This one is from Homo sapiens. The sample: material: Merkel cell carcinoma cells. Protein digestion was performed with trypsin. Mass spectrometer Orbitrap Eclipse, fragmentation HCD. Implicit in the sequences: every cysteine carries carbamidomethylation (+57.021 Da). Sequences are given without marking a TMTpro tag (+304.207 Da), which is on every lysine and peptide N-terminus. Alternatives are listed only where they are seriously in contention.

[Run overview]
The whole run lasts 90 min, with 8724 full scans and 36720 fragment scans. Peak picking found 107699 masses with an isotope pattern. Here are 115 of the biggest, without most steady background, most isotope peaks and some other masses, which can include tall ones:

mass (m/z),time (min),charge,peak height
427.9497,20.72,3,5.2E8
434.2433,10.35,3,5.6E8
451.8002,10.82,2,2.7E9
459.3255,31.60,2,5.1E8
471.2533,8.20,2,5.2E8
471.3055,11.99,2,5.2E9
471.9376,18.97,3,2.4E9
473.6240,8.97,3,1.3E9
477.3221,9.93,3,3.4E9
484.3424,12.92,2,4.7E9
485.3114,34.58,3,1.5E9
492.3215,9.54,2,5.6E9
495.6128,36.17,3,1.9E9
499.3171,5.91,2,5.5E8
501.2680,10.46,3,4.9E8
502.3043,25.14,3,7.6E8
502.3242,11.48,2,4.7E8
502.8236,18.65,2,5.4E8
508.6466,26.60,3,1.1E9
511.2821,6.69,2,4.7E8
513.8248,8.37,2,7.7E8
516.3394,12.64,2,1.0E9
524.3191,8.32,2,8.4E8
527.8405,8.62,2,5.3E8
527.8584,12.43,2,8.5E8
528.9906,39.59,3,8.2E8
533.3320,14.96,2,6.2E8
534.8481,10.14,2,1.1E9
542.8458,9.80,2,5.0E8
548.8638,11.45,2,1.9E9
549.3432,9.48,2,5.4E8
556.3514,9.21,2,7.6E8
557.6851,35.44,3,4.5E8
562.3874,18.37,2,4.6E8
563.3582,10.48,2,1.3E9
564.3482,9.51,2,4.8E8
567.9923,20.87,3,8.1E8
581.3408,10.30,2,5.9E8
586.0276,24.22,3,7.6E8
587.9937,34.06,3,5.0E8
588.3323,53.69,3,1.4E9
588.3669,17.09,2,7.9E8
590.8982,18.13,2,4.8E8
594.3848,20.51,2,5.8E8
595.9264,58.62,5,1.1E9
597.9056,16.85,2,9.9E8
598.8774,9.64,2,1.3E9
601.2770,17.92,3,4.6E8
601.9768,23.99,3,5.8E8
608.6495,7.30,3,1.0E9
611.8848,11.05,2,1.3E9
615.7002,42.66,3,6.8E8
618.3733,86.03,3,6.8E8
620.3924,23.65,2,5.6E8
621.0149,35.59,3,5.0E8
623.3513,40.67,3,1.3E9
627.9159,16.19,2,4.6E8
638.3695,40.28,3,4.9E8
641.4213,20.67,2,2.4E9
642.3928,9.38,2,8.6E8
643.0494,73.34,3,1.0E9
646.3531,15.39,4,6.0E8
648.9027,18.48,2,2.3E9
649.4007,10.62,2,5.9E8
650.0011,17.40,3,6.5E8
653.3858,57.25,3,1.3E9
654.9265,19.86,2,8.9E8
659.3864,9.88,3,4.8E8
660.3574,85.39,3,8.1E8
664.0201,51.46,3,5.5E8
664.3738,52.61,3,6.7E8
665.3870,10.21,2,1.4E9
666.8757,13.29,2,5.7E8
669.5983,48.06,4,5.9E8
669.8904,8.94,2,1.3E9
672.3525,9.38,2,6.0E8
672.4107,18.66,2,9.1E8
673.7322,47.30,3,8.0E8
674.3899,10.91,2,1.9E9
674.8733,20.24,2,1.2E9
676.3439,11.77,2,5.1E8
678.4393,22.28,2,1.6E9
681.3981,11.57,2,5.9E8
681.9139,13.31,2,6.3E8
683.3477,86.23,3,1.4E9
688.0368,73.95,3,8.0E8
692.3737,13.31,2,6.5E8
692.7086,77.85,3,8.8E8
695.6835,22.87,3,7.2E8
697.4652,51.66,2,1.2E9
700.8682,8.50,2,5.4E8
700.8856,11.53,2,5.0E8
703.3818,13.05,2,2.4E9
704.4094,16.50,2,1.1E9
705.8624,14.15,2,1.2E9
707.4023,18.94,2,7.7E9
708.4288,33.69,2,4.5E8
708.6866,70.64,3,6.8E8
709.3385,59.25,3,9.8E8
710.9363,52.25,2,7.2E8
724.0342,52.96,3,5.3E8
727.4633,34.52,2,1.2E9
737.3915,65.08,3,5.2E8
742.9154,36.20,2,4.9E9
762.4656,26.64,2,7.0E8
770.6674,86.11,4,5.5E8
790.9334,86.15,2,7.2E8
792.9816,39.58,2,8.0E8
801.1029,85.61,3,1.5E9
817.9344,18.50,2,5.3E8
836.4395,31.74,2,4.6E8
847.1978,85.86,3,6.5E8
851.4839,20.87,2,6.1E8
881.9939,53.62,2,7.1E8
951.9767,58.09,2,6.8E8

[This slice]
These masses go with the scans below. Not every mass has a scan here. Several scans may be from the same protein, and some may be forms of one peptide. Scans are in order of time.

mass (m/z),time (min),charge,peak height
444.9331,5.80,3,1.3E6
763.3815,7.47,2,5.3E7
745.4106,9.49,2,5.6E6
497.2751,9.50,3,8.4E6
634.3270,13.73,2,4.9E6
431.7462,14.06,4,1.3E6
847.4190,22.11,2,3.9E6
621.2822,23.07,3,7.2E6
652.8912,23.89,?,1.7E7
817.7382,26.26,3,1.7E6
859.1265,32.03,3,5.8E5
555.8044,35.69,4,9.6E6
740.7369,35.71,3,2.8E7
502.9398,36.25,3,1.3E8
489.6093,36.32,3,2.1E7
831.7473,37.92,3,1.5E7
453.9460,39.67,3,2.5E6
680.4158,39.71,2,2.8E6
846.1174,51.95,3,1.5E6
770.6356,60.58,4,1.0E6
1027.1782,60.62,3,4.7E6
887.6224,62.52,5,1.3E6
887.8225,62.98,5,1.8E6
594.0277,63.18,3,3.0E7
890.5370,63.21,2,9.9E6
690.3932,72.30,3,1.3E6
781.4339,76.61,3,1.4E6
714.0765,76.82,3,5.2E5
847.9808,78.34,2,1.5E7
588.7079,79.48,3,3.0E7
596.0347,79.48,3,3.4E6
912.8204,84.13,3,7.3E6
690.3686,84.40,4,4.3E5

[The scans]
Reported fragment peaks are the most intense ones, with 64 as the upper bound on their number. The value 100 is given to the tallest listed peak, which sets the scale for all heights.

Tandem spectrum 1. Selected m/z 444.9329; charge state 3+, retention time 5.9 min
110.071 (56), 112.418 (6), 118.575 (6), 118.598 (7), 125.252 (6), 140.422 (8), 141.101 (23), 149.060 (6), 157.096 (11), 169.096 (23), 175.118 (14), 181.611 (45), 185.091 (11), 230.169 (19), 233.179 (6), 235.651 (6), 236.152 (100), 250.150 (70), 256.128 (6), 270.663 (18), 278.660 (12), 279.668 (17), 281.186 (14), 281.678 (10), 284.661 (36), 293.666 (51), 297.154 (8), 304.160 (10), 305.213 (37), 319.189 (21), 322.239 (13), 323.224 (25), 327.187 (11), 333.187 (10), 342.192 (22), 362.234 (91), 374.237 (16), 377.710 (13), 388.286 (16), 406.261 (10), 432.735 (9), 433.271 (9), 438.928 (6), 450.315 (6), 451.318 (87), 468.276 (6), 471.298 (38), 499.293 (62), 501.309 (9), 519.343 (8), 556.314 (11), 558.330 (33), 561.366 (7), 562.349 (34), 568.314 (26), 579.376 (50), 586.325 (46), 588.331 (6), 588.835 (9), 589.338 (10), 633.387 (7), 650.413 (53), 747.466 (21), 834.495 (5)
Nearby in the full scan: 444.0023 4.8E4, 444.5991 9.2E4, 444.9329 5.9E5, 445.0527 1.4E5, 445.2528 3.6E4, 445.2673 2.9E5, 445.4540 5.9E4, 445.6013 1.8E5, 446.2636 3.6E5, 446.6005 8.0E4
Putative peptide: GHSPAQK
ID confidence: 99%
Source protein: Zinc finger protein 638 (ZNF638, Q14966)
Peak annotations:
451.318  y1
579.376  y2
650.413  y3
747.466  y4
374.237  y4^2+
834.495  y5
362.234  b1
499.293  b2
250.150  b2^2+
586.325  b3
293.666  b3^2+
342.192  b4^2+
377.710  b5^2+
561.366  y2-H2O
562.349  y2-NH3
281.678  y2-NH3^2+
633.387  y3-NH3
568.314  b3-H2O
284.661  b3-H2O^2+
333.187  b4-H2O^2+
432.735  b6-H2O^2+
471.298  a2
558.330  a3
438.928  parent-H2O^3+
141.101  PA-CO internal
157.096  SP-CO internal
169.096  PA internal
185.091  SP internal
256.128  SPA internal
297.154  PAQ internal
110.071  immonium H
305.213  tag ion

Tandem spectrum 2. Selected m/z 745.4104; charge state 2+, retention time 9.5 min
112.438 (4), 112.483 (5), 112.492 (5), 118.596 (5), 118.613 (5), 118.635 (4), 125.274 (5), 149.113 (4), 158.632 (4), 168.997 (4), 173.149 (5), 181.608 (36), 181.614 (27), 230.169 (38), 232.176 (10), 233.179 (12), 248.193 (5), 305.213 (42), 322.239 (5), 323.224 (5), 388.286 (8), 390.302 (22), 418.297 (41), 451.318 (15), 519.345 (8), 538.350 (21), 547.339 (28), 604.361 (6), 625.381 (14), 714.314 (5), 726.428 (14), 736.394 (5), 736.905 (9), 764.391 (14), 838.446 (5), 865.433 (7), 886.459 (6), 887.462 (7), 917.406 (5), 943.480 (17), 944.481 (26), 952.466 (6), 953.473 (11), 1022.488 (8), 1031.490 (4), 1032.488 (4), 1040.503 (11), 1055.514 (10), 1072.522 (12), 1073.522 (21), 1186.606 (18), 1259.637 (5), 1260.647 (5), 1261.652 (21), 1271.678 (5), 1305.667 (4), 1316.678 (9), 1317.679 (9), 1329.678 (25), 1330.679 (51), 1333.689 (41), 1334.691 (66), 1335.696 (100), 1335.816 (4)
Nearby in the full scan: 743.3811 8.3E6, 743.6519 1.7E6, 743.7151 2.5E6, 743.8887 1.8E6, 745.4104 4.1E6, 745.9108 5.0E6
Putative peptide: LEGCTSSK
ID confidence: 99%
Source protein: Shootin-1 (SHTN1, A0MZ66)
Peak annotations:
451.318  y1
538.350  y2
625.381  y3
726.428  y4
886.459  y5
943.480  y6
1072.522  y7
418.297  b1
547.339  b2
604.361  b3
764.391  b4
865.433  b5
952.466  b6
390.302  a1
519.345  a2
736.394  a4
305.213  tag ion

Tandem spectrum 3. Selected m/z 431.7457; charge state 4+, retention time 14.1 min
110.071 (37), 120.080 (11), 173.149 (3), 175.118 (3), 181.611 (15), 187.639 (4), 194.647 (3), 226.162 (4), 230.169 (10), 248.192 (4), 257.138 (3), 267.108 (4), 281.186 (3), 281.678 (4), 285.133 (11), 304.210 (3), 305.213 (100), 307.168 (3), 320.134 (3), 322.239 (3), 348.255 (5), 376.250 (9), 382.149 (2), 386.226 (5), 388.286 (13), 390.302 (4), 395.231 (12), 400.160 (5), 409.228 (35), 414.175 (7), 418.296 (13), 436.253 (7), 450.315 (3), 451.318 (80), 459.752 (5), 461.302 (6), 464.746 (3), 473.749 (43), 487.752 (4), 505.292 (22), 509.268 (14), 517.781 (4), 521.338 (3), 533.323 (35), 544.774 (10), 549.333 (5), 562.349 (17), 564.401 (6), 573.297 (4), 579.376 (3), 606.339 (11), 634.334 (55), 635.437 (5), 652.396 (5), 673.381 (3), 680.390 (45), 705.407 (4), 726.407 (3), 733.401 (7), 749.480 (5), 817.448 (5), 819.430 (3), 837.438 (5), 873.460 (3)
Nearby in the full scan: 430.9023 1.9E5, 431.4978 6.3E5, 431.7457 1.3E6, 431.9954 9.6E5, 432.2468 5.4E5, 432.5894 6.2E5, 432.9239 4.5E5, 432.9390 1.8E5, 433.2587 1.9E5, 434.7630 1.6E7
Putative peptide: LDFHEAQQK
ID confidence: 99%
Source protein: Zinc finger protein 638 (ZNF638, Q14966)
Peak annotations:
451.318  y1
226.162  y1^2+
579.376  y2
418.296  b1
533.323  b2
680.390  b3
817.448  b4
409.228  b4^2+
473.749  b5^2+
509.268  b6^2+
573.297  b7^2+
562.349  y2-NH3
281.678  y2-NH3^2+
464.746  b5-H2O^2+
390.302  a1
652.396  a3
257.138  FH-CO internal
267.108  HE internal
285.133  FH internal
400.160  DFH internal
414.175  FHE internal
110.071  immonium H
120.080  immonium F
305.213  tag ion

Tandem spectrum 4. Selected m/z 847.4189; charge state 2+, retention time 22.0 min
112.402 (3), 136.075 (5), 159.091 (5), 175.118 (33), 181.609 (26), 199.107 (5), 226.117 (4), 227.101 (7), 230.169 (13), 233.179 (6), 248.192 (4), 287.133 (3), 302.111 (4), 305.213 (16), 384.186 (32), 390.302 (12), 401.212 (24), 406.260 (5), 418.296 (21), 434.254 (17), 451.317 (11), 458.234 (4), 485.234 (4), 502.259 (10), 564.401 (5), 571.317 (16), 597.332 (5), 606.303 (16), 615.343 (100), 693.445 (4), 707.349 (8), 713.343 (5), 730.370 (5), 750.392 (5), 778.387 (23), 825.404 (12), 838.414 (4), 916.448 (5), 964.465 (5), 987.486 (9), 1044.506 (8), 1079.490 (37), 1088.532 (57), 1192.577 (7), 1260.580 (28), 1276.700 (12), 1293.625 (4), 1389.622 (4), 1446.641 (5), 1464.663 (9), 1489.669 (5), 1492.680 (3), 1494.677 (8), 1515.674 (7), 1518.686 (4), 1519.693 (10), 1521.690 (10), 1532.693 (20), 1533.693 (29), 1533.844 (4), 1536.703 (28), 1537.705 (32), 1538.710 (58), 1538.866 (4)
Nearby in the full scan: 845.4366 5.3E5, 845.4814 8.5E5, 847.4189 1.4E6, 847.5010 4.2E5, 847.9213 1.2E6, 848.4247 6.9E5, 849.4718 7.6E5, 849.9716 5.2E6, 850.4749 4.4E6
Putative peptide: EGDTAWDLTPER
ID confidence: 99%
Source protein: Histone-lysine N-methyltransferase EHMT2 (EHMT2, Q96KQ7)
Peak annotations:
175.118  y1
401.212  y3
502.259  y4
615.343  y5
730.370  y6
916.448  y7
987.486  y8
1088.532  y9
1260.580  y11
434.254  b1
606.303  b3
707.349  b4
778.387  b5
964.465  b6
1079.490  b7
1192.577  b8
1293.625  b9
287.133  y2-NH3
384.186  y3-NH3
485.234  y4-NH3
597.332  y5-H2O
713.343  y6-NH3
406.260  a1
750.392  a5
838.414  parent-H2O^2+
199.107  TP internal
227.101  PE internal
302.111  WD internal
159.091  immonium W
305.213  tag ion

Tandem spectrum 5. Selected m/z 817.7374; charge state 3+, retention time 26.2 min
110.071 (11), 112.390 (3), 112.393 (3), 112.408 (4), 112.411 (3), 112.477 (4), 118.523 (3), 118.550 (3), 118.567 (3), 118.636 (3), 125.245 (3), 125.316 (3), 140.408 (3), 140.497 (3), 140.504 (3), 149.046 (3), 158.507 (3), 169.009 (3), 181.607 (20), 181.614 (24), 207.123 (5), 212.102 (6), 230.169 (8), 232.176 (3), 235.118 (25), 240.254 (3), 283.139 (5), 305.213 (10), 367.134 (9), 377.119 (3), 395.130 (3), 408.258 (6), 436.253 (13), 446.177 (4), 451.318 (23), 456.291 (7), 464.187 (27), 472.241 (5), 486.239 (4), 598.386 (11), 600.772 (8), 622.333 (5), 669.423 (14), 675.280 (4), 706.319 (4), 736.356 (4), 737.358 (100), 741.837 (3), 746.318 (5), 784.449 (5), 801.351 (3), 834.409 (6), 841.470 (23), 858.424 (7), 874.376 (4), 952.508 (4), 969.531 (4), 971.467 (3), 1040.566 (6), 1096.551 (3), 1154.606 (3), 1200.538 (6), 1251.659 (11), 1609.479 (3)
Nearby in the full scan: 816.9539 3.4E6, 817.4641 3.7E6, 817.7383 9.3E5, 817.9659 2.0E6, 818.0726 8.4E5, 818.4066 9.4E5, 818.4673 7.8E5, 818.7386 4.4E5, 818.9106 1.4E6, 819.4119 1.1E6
Putative peptide: MWDPHNDPNAQGDAFK
ID confidence: 99%
Source protein: U1 small nuclear ribonucleoprotein 70 kDa (SNRNP70, P08621)
Peak annotations:
451.318  y1
598.386  y2
669.423  y3
784.449  y4
841.470  y5
969.531  y6
1040.566  y7
1154.606  y8
1251.659  y9
436.253  b1
622.333  b2
737.358  b3
834.409  b4
971.467  b5
486.239  b5^2+
1200.538  b7
600.772  b7^2+
706.319  b9^2+
741.837  b10^2+
952.508  y6-NH3
408.258  a1
207.123  PH-CO internal
212.102  PN internal
235.118  PH internal
283.139  PNA internal
367.134  HND internal
464.187  DPHN internal
675.280  PHNDPN internal
110.071  immonium H
305.213  tag ion

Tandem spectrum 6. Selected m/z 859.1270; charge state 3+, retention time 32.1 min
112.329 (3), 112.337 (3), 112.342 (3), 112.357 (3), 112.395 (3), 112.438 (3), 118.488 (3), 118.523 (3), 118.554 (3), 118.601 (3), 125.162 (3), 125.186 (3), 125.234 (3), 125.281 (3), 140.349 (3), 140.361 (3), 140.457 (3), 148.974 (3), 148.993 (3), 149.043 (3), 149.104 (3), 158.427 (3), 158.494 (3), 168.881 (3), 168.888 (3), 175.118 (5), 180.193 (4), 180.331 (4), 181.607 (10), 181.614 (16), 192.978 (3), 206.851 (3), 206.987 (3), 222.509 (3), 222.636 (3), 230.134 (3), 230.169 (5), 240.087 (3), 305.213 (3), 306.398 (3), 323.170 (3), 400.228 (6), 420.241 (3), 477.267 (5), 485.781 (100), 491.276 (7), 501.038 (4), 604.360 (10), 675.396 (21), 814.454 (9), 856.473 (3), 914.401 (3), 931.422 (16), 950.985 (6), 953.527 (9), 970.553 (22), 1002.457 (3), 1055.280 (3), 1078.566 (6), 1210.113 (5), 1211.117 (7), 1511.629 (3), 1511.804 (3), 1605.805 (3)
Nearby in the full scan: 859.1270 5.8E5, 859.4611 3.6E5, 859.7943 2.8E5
Putative peptide: DALAPPQANGGPPDPGFLRPQR
ID confidence: 90%
Source protein: Myotubularin-related protein 5 (SBF1, O95248)
Peak annotations:
175.118  y1
400.228  y3
970.553  y8
485.781  y8^2+
950.985  y18^2+
1078.566  y21^2+
420.241  b1
491.276  b2
604.360  b3
675.396  b4
1605.805  b14
856.473  y7-NH3
953.527  y8-NH3
477.267  y8-NH3^2+
323.170  PPQ internal
305.213  tag ion

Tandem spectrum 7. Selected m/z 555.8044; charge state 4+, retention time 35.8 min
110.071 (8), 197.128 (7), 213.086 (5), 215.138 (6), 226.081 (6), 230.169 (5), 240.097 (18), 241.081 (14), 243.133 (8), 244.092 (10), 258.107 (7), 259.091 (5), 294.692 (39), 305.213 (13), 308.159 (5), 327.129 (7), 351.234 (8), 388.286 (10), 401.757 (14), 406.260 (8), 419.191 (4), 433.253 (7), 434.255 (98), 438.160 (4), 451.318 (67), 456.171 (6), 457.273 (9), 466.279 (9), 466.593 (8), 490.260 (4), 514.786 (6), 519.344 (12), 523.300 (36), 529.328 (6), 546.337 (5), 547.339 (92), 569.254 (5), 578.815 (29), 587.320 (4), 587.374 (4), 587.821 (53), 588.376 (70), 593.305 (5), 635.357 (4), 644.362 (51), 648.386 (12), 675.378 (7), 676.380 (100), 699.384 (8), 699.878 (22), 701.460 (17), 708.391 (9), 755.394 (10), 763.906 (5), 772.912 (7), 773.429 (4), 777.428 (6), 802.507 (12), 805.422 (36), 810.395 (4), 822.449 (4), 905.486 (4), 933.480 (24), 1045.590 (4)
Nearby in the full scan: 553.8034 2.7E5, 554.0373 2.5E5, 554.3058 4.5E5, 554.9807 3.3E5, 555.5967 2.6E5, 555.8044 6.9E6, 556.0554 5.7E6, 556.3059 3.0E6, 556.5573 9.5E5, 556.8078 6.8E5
Putative peptide: ELEEQLENETLHK
ID confidence: 99%
Source protein: Shootin-1 (SHTN1, A0MZ66)
Peak annotations:
451.318  y1
588.376  y2
294.692  y2^2+
701.460  y3
351.234  y3^2+
802.507  y4
401.757  y4^2+
466.279  y5^2+
1045.590  y6
523.300  y6^2+
587.821  y7^2+
644.362  y8^2+
708.391  y9^2+
772.912  y10^2+
434.255  b1
547.339  b2
676.380  b3
805.422  b4
933.480  b5
457.273  y5-H2O^2+
514.786  y6-NH3^2+
578.815  y7-H2O^2+
635.357  y8-H2O^2+
699.384  y9-H2O^2+
699.878  y9-NH3^2+
763.906  y10-H2O^2+
529.328  b2-H2O
406.260  a1
519.344  a2
648.386  a3
777.428  a4
905.486  a5
197.128  TL-H2O internal
215.138  TL internal
226.081  EN-H2O internal
240.097  EQ-H2O internal
241.081  EE-H2O internal
243.133  LE internal
244.092  EN internal
258.107  EQ internal
259.091  EE internal
110.071  immonium H
305.213  tag ion

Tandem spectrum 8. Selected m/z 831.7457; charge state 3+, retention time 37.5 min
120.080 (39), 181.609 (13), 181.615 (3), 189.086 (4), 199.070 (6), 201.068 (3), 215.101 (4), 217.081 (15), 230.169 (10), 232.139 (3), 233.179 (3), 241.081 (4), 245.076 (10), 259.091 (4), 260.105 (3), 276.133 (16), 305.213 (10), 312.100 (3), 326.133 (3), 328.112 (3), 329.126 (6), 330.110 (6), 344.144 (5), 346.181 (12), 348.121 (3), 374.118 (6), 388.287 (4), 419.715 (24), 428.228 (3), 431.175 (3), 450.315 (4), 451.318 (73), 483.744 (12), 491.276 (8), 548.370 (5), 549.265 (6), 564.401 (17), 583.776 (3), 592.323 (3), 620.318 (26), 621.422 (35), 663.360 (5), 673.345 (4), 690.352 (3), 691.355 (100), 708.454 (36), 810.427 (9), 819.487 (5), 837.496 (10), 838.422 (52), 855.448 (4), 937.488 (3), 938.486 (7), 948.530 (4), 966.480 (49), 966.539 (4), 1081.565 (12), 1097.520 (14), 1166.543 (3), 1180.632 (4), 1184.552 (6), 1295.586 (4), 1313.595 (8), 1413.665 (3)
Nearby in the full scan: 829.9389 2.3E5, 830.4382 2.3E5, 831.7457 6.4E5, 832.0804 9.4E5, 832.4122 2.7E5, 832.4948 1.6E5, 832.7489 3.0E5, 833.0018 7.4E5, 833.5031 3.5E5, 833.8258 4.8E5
Putative peptide: GEEAFQMSEVDEESGLK
ID confidence: 99%
Source protein: Zinc finger protein 638 (ZNF638, Q14966)
Peak annotations:
451.318  y1
564.401  y2
621.422  y3
708.454  y4
837.496  y5
966.539  y6
1081.565  y7
1180.632  y8
491.276  b2
620.318  b3
691.355  b4
838.422  b5
966.480  b6
1097.520  b7
1184.552  b8
1313.595  b9
819.487  y5-H2O
948.530  y6-H2O
673.345  b4-H2O
1166.543  b8-H2O
1295.586  b9-H2O
592.323  a3
663.360  a4
810.427  a5
938.486  a6
189.086  SE-CO internal
199.070  SE-H2O internal
215.101  VD internal
217.081  SE internal
241.081  EE-H2O internal
245.076  DE internal
259.091  EE internal
260.105  QM internal
276.133  FQ internal
326.133  EVD-H2O internal
330.110  MSE-H2O internal
344.144  EVD internal
348.121  MSE internal
374.118  DEE internal
431.175  SEVD internal
120.080  immonium F
305.213  tag ion

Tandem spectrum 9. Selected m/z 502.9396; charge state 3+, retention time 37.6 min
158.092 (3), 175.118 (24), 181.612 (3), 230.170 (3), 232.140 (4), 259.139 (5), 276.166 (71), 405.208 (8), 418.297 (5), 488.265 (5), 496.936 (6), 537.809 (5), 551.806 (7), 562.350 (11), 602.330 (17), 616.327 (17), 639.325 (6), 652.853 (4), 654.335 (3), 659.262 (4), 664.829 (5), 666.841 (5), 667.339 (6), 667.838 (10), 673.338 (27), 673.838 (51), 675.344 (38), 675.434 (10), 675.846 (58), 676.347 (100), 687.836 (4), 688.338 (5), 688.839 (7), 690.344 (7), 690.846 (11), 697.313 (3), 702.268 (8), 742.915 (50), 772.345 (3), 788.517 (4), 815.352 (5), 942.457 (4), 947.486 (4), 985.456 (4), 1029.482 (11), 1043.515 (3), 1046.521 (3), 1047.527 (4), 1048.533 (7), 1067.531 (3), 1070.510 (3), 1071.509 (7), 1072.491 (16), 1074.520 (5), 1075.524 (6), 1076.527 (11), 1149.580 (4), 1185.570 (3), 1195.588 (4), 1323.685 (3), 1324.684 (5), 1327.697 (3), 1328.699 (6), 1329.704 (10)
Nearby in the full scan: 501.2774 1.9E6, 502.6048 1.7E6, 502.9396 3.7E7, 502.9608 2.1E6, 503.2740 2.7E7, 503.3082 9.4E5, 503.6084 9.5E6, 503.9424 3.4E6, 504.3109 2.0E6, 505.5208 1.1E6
Putative peptide: ISGLIYEETR, carrying a sodium ion in place of a proton (+21.982 Da) at an undetermined site
ID confidence: 90%
Source protein: Histone H4 (H4C1, P62805)
Peak annotations:
175.118  y1
276.166  y2
405.208  y3
418.297  b1
562.350  b3
675.434  b4
788.517  b5
158.092  y1-NH3
259.139  y2-NH3
702.268  y5-NH3
815.352  y6-NH3
985.456  y8-NH3
1071.509  y9-H2O
1072.491  y9-NH3
496.936  parent-H2O^3+

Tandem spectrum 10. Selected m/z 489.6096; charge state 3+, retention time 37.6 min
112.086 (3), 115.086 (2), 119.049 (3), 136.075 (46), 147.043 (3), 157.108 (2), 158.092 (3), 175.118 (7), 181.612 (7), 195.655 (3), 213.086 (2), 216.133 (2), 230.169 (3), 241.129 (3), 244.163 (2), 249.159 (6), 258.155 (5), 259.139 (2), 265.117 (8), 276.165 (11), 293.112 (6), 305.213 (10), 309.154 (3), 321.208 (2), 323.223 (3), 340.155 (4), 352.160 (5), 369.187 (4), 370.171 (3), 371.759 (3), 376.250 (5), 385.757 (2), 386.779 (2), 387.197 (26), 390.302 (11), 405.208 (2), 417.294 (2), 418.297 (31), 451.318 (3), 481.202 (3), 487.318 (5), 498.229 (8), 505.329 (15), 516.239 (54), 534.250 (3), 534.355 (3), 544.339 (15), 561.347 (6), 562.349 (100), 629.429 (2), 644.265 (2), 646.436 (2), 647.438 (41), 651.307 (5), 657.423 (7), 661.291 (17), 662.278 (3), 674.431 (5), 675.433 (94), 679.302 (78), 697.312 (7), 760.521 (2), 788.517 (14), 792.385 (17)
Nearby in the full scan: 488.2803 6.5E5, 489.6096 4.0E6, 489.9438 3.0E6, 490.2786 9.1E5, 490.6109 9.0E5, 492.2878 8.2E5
Putative peptide: unassigned

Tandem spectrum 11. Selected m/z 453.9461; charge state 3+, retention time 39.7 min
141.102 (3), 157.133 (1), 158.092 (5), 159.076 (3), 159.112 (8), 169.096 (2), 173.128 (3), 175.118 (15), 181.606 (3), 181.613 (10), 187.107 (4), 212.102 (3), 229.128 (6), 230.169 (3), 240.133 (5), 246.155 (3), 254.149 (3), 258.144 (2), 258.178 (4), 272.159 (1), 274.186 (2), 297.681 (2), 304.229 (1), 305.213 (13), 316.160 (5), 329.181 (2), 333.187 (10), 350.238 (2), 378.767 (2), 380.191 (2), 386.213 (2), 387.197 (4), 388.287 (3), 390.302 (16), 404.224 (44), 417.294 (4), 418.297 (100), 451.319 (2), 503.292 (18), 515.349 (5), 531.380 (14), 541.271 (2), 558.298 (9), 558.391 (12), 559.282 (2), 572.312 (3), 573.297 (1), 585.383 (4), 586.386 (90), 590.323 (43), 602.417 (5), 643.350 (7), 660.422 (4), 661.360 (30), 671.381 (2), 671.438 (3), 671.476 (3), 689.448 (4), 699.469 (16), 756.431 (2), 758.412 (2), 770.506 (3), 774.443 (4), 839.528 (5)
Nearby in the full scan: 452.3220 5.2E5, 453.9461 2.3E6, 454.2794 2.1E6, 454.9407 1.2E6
Putative peptide: LPALASVASAR
ID confidence: 99%
Source protein: Alpha-2B adrenergic receptor (ADRA2B, P18089)
Peak annotations:
175.118  y1
246.155  y2
333.187  y3
404.224  y4
503.292  y5
590.323  y6
661.360  y7
774.443  y8
418.297  b1
515.349  b2
586.386  b3
699.469  b4
770.506  b5
158.092  y1-NH3
229.128  y2-NH3
316.160  y3-NH3
386.213  y4-H2O
387.197  y4-NH3
572.312  y6-H2O
573.297  y6-NH3
643.350  y7-H2O
756.431  y8-H2O
839.528  b6-H2O
390.302  a1
558.391  a3
671.476  a4
141.102  PA-CO internal
159.076  AS internal
159.112  SV-CO internal
169.096  PA internal
187.107  SV internal
240.133  ASV-H2O internal
254.149  LAS-H2O internal
258.144  ASV internal
272.159  LAS internal
329.181  ASVA internal
305.213  tag ion

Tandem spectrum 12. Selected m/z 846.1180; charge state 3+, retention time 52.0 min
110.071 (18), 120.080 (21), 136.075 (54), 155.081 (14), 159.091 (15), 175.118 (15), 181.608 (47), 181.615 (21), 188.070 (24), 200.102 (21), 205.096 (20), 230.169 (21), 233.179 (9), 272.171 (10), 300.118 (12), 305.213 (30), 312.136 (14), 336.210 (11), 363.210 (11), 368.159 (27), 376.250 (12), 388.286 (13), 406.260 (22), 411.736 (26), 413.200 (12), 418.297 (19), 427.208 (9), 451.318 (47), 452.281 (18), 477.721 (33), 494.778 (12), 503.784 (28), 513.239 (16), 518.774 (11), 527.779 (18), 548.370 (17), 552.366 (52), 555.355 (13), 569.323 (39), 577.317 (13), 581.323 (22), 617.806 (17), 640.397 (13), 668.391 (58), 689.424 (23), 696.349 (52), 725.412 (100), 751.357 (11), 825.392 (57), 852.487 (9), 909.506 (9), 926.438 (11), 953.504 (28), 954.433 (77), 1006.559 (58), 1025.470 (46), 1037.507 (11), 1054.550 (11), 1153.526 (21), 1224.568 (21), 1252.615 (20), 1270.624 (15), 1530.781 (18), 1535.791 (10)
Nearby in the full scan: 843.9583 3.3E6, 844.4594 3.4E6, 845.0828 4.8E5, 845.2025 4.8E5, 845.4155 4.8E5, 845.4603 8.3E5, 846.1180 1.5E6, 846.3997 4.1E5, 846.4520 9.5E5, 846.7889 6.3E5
Putative peptide: TYVGPMTESLFPGYHTK
ID confidence: 99%
Source protein: Multifunctional procollagen lysine hydroxylase and glycosyltransferase LH3 (PLOD3, O60568)
Peak annotations:
451.318  y1
552.366  y2
689.424  y3
852.487  y4
909.506  y5
1006.559  y6
503.784  y6^2+
577.317  y7^2+
406.260  b1
569.323  b2
668.391  b3
725.412  b4
953.504  b6
1054.550  b7
1270.624  b9
1530.781  b11
336.210  y3-H2O^2+
494.778  y6-H2O^2+
1252.615  b9-H2O
640.397  a3
155.081  GP internal
110.071  immonium H
120.080  immonium F
136.075  immonium Y
305.213  tag ion

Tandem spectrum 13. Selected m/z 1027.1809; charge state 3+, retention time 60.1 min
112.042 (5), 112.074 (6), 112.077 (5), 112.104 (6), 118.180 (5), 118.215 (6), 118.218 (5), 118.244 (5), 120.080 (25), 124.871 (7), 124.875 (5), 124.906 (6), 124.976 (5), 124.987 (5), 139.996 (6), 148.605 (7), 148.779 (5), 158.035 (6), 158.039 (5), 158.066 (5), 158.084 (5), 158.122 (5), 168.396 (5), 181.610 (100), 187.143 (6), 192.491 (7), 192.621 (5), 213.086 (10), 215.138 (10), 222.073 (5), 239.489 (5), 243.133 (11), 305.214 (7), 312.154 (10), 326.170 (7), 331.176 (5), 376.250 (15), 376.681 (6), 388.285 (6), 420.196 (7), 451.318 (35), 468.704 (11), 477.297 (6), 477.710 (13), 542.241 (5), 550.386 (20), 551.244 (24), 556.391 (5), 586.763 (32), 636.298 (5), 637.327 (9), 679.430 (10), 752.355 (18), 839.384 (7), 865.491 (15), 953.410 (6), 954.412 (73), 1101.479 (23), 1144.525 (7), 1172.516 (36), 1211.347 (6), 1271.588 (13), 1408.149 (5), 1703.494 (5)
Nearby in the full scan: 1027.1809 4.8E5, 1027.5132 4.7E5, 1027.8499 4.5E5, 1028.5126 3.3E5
Putative peptide: ATCDSDFAVETLELETQGEEVK
ID confidence: 99%
Source protein: Zinc finger protein 638 (ZNF638, Q14966)
Peak annotations:
451.318  y1
550.386  y2
679.430  y3
865.491  y5
376.250  b1
477.297  b2
637.327  b3
752.355  b4
839.384  b5
954.412  b6
1101.479  b7
1172.516  b8
1271.588  b9
1144.525  a8
187.143  TL-CO internal
215.138  TL internal
243.133  LE internal
120.080  immonium F
305.214  tag ion

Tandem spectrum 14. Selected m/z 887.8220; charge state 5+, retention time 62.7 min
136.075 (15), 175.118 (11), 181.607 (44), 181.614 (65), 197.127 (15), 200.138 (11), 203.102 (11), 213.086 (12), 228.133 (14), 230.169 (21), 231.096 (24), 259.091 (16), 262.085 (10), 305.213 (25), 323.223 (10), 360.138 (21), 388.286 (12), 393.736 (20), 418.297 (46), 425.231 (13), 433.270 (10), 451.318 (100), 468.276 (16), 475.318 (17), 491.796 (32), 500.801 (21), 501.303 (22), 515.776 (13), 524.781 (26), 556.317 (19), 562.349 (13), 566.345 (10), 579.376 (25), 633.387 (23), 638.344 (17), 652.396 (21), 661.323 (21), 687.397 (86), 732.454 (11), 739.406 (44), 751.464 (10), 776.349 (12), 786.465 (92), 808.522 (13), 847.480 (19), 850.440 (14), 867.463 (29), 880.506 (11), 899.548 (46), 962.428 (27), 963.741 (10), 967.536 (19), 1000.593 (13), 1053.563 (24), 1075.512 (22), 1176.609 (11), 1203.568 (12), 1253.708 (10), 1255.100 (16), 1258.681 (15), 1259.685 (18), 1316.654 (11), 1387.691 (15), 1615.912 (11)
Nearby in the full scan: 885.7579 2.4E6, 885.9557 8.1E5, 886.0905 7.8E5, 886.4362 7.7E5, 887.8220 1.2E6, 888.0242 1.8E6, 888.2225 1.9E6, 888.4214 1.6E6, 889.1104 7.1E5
Putative peptide: LGPDVITEEINIDDEDSTTDTDGAAETCVSVQCQK as its M+1 isotope
ID confidence: 80%
Other possibilities: LGPDVITEEIN(deam)IDDEDSTTDTDGAAETCVSVQCQK (5%)
The 1 Da shift has two readings: isotope or deamidation.
Source protein: Shootin-1 (SHTN1, A0MZ66)
Peak annotations for the leading candidate:
451.318  y1
579.376  y2
739.406  y3
867.463  y4
1053.563  y6
418.297  b1
475.318  b2
687.397  b4
786.465  b5
899.548  b6
1000.593  b7
1258.681  b9
562.349  y2-NH3
850.440  y4-NH3
360.138  TEE internal
305.213  tag ion
1259.685  b9 isotope

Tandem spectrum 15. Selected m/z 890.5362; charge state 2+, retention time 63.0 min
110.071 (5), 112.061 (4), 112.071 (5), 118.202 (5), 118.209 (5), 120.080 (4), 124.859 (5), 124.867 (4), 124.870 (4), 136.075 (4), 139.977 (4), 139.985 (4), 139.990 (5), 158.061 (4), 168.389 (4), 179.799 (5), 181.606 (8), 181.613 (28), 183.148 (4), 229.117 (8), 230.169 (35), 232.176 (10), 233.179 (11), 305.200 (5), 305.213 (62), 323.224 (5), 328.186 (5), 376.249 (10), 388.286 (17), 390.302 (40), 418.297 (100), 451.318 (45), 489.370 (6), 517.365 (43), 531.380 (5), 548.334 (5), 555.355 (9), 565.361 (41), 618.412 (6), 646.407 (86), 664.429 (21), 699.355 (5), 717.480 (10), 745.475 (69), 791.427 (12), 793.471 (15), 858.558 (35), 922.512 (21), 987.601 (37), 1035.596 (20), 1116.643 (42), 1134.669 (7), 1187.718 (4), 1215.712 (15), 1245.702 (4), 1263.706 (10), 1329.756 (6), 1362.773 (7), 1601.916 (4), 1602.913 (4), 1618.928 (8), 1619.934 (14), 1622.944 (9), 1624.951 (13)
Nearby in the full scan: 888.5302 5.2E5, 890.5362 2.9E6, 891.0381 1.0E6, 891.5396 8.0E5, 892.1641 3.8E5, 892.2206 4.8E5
Putative peptide: LVEVIEEVNK
ID confidence: 99%
Source protein: Shootin-1 (SHTN1, A0MZ66)
Peak annotations:
451.318  y1
565.361  y2
664.429  y3
793.471  y4
922.512  y5
1035.596  y6
1134.669  y7
1263.706  y8
1362.773  y9
418.297  b1
517.365  b2
646.407  b3
745.475  b4
858.558  b5
987.601  b6
1116.643  b7
1215.712  b8
1329.756  b9
548.334  y2-NH3
1245.702  y8-H2O
390.302  a1
489.370  a2
618.412  a3
717.480  a4
1187.718  a8
229.117  VE internal
328.186  VEV internal
305.213  tag ion

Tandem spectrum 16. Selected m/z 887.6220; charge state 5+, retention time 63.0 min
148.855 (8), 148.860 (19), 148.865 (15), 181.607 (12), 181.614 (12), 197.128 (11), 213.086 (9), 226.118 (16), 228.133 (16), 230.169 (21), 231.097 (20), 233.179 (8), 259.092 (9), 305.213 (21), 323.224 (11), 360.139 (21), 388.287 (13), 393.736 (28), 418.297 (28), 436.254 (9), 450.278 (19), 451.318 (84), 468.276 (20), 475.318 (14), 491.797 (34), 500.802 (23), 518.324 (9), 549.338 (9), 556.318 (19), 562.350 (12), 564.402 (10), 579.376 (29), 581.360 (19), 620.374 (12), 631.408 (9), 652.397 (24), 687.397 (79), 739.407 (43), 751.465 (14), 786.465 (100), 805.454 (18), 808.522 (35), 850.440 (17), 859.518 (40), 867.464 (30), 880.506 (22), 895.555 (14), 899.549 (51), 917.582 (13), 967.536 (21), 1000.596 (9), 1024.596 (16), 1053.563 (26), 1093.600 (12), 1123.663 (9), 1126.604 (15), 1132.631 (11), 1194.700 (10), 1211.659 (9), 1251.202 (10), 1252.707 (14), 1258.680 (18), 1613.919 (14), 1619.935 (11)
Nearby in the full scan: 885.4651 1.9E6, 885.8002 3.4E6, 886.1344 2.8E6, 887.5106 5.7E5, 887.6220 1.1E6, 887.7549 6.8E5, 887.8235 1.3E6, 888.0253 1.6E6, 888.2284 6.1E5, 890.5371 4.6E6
Putative peptide: LGPDVITEEINIDDEDSTTDTDGAAETCVSVQCQK
ID confidence: 90%
Source protein: Shootin-1 (SHTN1, A0MZ66)
Peak annotations:
451.318  y1
579.376  y2
739.407  y3
867.464  y4
1053.563  y6
418.297  b1
475.318  b2
687.397  b4
786.465  b5
899.549  b6
1000.596  b7
1258.680  b9
562.350  y2-NH3
850.440  y4-NH3
213.086  PD internal
228.133  IN internal
231.097  TE internal
259.092  EE internal
360.139  TEE internal
305.213  tag ion

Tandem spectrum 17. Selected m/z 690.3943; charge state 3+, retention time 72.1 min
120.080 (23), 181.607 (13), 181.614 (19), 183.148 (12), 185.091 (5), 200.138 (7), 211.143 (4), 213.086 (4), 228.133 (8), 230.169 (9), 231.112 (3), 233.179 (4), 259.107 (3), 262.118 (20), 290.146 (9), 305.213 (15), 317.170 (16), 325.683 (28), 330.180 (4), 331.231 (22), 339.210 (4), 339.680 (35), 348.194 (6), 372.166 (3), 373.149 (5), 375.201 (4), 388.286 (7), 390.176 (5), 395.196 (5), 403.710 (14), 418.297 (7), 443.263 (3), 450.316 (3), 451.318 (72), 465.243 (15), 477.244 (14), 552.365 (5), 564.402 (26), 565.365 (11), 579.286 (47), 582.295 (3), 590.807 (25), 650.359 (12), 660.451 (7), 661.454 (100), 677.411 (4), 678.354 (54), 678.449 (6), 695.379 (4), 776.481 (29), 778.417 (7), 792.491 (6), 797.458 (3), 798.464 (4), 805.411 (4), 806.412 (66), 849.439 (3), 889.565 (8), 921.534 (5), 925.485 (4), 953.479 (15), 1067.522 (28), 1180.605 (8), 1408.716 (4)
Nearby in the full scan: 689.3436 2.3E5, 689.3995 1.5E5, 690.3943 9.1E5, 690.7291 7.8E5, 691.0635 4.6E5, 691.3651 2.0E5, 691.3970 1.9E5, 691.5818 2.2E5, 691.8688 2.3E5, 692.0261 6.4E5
Putative peptide: CNVQFNLLDPLK
ID confidence: 99%
Source protein: Zinc finger protein 280C (ZNF280C, Q8ND82)
Peak annotations:
451.318  y1
564.402  y2
661.454  y3
331.231  y3^2+
776.481  y4
889.565  y5
465.243  b1
579.286  b2
678.354  b3
806.412  b4
953.479  b5
1067.522  b6
1180.605  b7
1408.716  b9
650.359  a3
778.417  a4
925.485  a5
183.148  PL-CO internal
185.091  DP-CO internal
200.138  VQ-CO internal
211.143  PL internal
213.086  DP internal
228.133  VQ internal
262.118  FN internal
375.201  VQF internal
390.176  QFN internal
120.080  immonium F
305.213  tag ion

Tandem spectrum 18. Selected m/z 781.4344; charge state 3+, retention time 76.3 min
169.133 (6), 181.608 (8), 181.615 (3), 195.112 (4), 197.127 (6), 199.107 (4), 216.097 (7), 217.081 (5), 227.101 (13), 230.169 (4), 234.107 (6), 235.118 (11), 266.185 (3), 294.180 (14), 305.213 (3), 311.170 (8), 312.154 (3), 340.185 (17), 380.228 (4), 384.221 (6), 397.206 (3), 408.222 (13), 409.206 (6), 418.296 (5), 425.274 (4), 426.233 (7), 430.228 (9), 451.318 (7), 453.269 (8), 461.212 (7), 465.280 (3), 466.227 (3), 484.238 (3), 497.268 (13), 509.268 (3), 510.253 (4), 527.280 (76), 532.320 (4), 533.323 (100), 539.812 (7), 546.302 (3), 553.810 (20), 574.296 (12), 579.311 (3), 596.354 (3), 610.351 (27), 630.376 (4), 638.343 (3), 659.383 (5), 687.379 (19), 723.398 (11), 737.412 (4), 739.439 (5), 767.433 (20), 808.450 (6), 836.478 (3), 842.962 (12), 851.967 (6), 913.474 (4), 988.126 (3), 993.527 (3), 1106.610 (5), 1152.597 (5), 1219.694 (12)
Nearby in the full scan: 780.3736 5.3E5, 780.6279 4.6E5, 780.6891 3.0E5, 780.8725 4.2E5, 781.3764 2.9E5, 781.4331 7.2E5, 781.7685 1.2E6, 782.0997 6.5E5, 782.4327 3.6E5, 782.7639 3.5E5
Putative peptide: LDPHPELLPELGSLPPVNT
ID confidence: 99%
Source protein: Histone-lysine N-methyltransferase EHMT2 (EHMT2, Q96KQ7)
Peak annotations:
234.107  y2
430.228  y4
527.280  y5
418.296  b1
533.323  b2
630.376  b3
767.433  b4
384.221  b4^2+
993.527  b6
497.268  b6^2+
1106.610  b7
553.810  b7^2+
1219.694  b8
610.351  b8^2+
723.398  b10^2+
808.450  b12^2+
851.967  b13^2+
216.097  y2-H2O
217.081  y2-NH3
509.268  y5-H2O
510.253  y5-NH3
842.962  b13-H2O^2+
739.439  a4
169.133  PV-CO internal
195.112  PP internal
197.127  PV internal
199.107  PE-CO internal
227.101  PE internal
235.118  PH internal
294.180  PPV internal
311.170  PVN internal
340.185  PEL internal
397.206  PELG internal
408.222  PPVN internal
453.269  PELL internal
461.212  PHPE internal
484.238  PELGS internal
574.296  PHPEL internal
687.379  PHPELL internal
305.213  tag ion

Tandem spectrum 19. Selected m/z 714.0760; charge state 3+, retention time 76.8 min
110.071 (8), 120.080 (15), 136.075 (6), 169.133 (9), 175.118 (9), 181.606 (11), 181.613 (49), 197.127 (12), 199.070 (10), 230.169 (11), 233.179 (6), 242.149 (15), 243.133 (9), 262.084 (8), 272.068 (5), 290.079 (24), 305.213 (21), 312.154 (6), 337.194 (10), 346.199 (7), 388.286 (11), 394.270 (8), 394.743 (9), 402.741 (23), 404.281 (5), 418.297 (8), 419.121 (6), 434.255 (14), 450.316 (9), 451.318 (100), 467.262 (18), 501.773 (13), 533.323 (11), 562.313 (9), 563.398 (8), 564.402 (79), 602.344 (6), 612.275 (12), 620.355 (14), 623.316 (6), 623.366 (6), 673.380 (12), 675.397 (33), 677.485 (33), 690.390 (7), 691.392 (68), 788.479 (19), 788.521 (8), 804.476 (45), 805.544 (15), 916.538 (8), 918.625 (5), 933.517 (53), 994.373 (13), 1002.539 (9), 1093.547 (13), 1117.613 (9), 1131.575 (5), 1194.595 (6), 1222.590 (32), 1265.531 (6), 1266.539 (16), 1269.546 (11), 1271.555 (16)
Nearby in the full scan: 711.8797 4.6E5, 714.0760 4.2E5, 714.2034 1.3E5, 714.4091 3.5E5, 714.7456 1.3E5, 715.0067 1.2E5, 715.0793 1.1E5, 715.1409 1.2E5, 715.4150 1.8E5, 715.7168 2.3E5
Putative peptide: EVSALECEIQLLK
ID confidence: 99%
Source protein: Mitogen-activated protein kinase kinase kinase 3 (MAP3K3, Q99759)
Peak annotations:
451.318  y1
564.402  y2
677.485  y3
805.544  y4
918.625  y5
434.255  b1
533.323  b2
620.355  b3
691.392  b4
804.476  b5
933.517  b6
1093.547  b7
1222.590  b8
788.521  y4-NH3
602.344  b3-H2O
673.380  b4-H2O
1194.595  a8
242.149  IQ internal
243.133  LE internal
262.084  EC-CO internal
272.068  EC-H2O internal
290.079  EC internal
419.121  ECE internal
305.213  tag ion

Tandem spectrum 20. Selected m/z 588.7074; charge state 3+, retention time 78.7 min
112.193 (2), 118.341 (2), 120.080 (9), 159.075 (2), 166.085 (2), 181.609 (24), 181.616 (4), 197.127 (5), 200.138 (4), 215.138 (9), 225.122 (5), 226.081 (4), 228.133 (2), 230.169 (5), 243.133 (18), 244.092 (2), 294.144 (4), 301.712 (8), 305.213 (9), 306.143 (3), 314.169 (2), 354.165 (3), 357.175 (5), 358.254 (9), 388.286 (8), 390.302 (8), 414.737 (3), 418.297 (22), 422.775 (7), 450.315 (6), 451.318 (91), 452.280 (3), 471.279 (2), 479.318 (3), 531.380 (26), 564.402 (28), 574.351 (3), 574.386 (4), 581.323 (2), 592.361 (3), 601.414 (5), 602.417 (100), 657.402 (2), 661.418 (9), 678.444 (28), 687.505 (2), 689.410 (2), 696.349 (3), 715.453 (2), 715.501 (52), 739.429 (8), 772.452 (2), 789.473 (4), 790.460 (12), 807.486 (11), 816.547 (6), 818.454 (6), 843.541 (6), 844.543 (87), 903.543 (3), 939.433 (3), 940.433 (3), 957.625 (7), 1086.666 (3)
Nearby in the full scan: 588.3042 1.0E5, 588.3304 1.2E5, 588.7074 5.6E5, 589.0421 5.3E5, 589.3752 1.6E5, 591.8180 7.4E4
Putative peptide: ILAIELENLK
ID confidence: 99%
Source protein: Shootin-1 (SHTN1, A0MZ66)
Peak annotations:
451.318  y1
564.402  y2
678.444  y3
807.486  y4
418.297  b1
531.380  b2
602.417  b3
715.501  b4
844.543  b5
957.625  b6
1086.666  b7
661.418  y3-NH3
789.473  y4-H2O
790.460  y4-NH3
903.543  y5-NH3
452.280  y5-NH3^2+
390.302  a1
687.505  a4
816.547  a5
200.138  NL-CO internal
215.138  IE-CO internal
225.122  IE-H2O internal
226.081  EN-H2O internal
228.133  NL internal
243.133  IE internal
244.092  EN internal
314.169  AIE internal
357.175  LEN internal
305.213  tag ion

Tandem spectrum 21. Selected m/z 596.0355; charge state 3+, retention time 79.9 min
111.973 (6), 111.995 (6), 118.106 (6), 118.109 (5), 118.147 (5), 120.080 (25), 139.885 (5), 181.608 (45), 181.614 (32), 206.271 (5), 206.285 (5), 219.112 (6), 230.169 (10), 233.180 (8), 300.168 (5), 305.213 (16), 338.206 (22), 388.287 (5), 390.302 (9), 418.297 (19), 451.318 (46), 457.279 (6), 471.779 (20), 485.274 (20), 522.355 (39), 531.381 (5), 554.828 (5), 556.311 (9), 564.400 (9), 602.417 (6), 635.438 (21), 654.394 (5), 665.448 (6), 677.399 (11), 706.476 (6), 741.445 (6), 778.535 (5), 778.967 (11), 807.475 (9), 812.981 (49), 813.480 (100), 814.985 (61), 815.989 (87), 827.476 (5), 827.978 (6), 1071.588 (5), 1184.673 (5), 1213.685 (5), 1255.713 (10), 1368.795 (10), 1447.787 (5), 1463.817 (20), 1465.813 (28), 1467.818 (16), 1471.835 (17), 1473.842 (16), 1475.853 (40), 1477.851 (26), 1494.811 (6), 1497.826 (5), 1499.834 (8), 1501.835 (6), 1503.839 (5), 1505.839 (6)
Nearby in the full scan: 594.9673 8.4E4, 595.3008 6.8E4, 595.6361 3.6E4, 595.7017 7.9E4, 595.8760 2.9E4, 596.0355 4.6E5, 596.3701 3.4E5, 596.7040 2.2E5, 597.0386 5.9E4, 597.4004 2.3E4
Putative peptide: ILAIELENLK + a sodium ion in place of a proton (+21.982 Da) (site open)
ID confidence: 40%
Source protein: Shootin-1 (SHTN1, A0MZ66), if the peptide is right
Peak annotations:
451.318  y1
564.400  y2
471.779  y5^2+
1071.588  y6
1184.673  y7
1255.713  y8
1368.795  y9
418.297  b1
531.381  b2
602.417  b3
390.302  a1
305.213  tag ion

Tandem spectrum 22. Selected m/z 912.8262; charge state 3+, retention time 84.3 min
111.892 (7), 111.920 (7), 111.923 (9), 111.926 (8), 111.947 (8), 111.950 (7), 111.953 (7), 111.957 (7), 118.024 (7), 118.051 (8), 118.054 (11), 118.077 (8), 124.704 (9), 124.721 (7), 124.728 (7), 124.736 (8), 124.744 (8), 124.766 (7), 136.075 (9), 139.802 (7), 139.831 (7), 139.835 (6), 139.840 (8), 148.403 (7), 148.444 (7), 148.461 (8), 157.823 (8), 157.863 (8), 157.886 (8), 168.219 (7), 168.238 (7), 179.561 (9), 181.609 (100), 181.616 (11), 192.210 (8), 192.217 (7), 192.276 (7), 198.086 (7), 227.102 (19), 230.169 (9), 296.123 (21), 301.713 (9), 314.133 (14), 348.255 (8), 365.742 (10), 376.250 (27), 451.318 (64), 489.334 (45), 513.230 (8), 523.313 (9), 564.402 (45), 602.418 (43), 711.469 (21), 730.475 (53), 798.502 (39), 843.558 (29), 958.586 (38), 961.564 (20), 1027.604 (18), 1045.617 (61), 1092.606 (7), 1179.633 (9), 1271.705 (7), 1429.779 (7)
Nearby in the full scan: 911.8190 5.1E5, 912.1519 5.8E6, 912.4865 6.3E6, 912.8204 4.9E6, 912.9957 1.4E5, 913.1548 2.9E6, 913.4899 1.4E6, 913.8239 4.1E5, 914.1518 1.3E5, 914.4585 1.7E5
Putative peptide: AILQLDSPESAQSMYSFLK
ID confidence: 99%
Source protein: Zinc finger protein 638 (ZNF638, Q14966)
Peak annotations:
451.318  y1
564.402  y2
711.469  y3
798.502  y4
961.564  y5
1092.606  y6
1179.633  y7
376.250  b1
489.334  b2
602.418  b3
730.475  b4
843.558  b5
958.586  b6
1045.617  b7
1271.705  b9
1429.779  b11
1027.604  b7-H2O
348.255  a1
227.102  PE internal
296.123  SPE-H2O internal
314.133  SPE internal
513.230  PESAQ internal
136.075  immonium Y

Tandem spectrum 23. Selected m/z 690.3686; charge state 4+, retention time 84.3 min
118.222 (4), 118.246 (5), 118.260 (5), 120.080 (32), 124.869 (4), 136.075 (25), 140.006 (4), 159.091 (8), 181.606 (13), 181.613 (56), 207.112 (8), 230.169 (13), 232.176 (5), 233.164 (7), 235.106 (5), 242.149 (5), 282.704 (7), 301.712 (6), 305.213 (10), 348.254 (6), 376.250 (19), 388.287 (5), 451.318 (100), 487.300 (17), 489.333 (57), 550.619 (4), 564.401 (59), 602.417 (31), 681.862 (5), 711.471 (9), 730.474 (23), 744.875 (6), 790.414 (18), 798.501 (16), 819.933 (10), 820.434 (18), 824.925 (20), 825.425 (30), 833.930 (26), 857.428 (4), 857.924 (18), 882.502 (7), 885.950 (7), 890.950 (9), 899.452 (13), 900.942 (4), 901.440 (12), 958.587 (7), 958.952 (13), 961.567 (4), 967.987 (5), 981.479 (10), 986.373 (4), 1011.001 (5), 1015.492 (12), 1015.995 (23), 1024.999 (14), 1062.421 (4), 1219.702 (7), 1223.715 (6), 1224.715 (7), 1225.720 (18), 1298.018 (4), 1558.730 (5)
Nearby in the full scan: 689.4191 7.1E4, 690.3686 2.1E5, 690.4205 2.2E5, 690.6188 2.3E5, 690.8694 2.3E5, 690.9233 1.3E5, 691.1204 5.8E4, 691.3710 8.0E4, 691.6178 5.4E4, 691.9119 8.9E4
Relative to scan 22, this peptide measures about 21.99 Da heavier. Shared peaks include scan 22's b3, b4, b6, y1, y2, y3, y4 and y5.
Putative peptide: AILQLDSPESAQSMYSFLK with a sodium ion in place of a proton (+21.982 Da); the site is not settled
ID confidence: 90%
Source protein: Zinc finger protein 638 (ZNF638, Q14966)
Peak annotations:
451.318  y1
564.401  y2
282.704  y2^2+
711.471  y3
798.501  y4
961.567  y5
857.428  y12^2+
900.942  y13^2+
376.250  b1
489.333  b2
602.417  b3
730.474  b4
958.587  b6
348.254  a1
207.112  SF-CO internal
235.106  SF internal
242.149  LQ internal
120.080  immonium F
136.075  immonium Y
305.213  tag ion

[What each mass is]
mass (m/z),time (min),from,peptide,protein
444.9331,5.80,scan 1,GHSPAQK,ZNF638
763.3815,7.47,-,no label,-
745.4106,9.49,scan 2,LEGCTSSK,SHTN1
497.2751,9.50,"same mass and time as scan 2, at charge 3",LEGCTSSK,SHTN1
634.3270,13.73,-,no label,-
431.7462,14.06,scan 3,LDFHEAQQK,ZNF638
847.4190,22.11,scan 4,EGDTAWDLTPER,EHMT2
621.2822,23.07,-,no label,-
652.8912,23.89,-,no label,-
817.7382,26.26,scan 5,MWDPHNDPNAQGDAFK,SNRNP70
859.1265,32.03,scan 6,DALAPPQANGGPPDPGFLRPQR,SBF1
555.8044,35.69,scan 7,ELEEQLENETLHK,SHTN1
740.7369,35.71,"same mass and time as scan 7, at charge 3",ELEEQLENETLHK,SHTN1
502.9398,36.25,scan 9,ISGLIYEETR with a sodium ion in place of a proton (+21.982 Da) (unlocalised),H4C1
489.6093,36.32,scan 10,no label,-
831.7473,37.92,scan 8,GEEAFQMSEVDEESGLK,ZNF638
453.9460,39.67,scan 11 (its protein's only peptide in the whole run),LPALASVASAR,ADRA2B (rests on one peptide)
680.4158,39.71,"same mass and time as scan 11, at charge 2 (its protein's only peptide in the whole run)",LPALASVASAR,ADRA2B (rests on one peptide)
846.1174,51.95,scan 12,TYVGPMTESLFPGYHTK,PLOD3
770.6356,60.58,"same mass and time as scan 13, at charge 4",ATCDSDFAVETLELETQGEEVK,ZNF638
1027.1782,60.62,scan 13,ATCDSDFAVETLELETQGEEVK,ZNF638
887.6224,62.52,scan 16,LGPDVITEEINIDDEDSTTDTDGAAETCVSVQCQK,SHTN1
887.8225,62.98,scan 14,LGPDVITEEINIDDEDSTTDTDGAAETCVSVQCQK as its M+1 isotope (uncertain),SHTN1
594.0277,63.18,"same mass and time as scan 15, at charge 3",LVEVIEEVNK,SHTN1
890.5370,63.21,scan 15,LVEVIEEVNK,SHTN1
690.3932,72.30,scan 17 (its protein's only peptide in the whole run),CNVQFNLLDPLK,ZNF280C (rests on one peptide)
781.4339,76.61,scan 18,LDPHPELLPELGSLPPVNT,EHMT2
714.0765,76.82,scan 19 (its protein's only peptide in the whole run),EVSALECEIQLLK,MAP3K3 (rests on one peptide)
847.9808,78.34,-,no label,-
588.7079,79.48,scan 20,ILAIELENLK,SHTN1
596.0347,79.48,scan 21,ILAIELENLK with a sodium ion in place of a proton (+21.982 Da); the site is not settled (only a guess),"SHTN1, if the peptide is right"
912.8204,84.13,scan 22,AILQLDSPESAQSMYSFLK,ZNF638
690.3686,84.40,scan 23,"AILQLDSPESAQSMYSFLK plus a sodium ion in place of a proton (+21.982 Da), site not determined",ZNF638

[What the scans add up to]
- Scans 1, 3, 8, 13, 22 and 23: 5 peptides of Zinc finger protein 638 (ZNF638, Q14966). These scans cover residues 87-95, 603-609, 1046-1064, 1154-1175 and 1875-1891 of its 1978 residues.
- Scans 2, 7, 14, 15, 16 and 20: 5 peptides of Shootin-1 (SHTN1, A0MZ66). These scans cover residues 108-142, 160-169, 172-181, 289-301 and 547-554 of its 631 residues. Scan 21 may belong here too.
- Scans 4 and 18: 2 peptides of Histone-lysine N-methyltransferase EHMT2 (EHMT2, Q96KQ7). These scans cover residues 883-894 and 1192-1210 of its 1210 residues.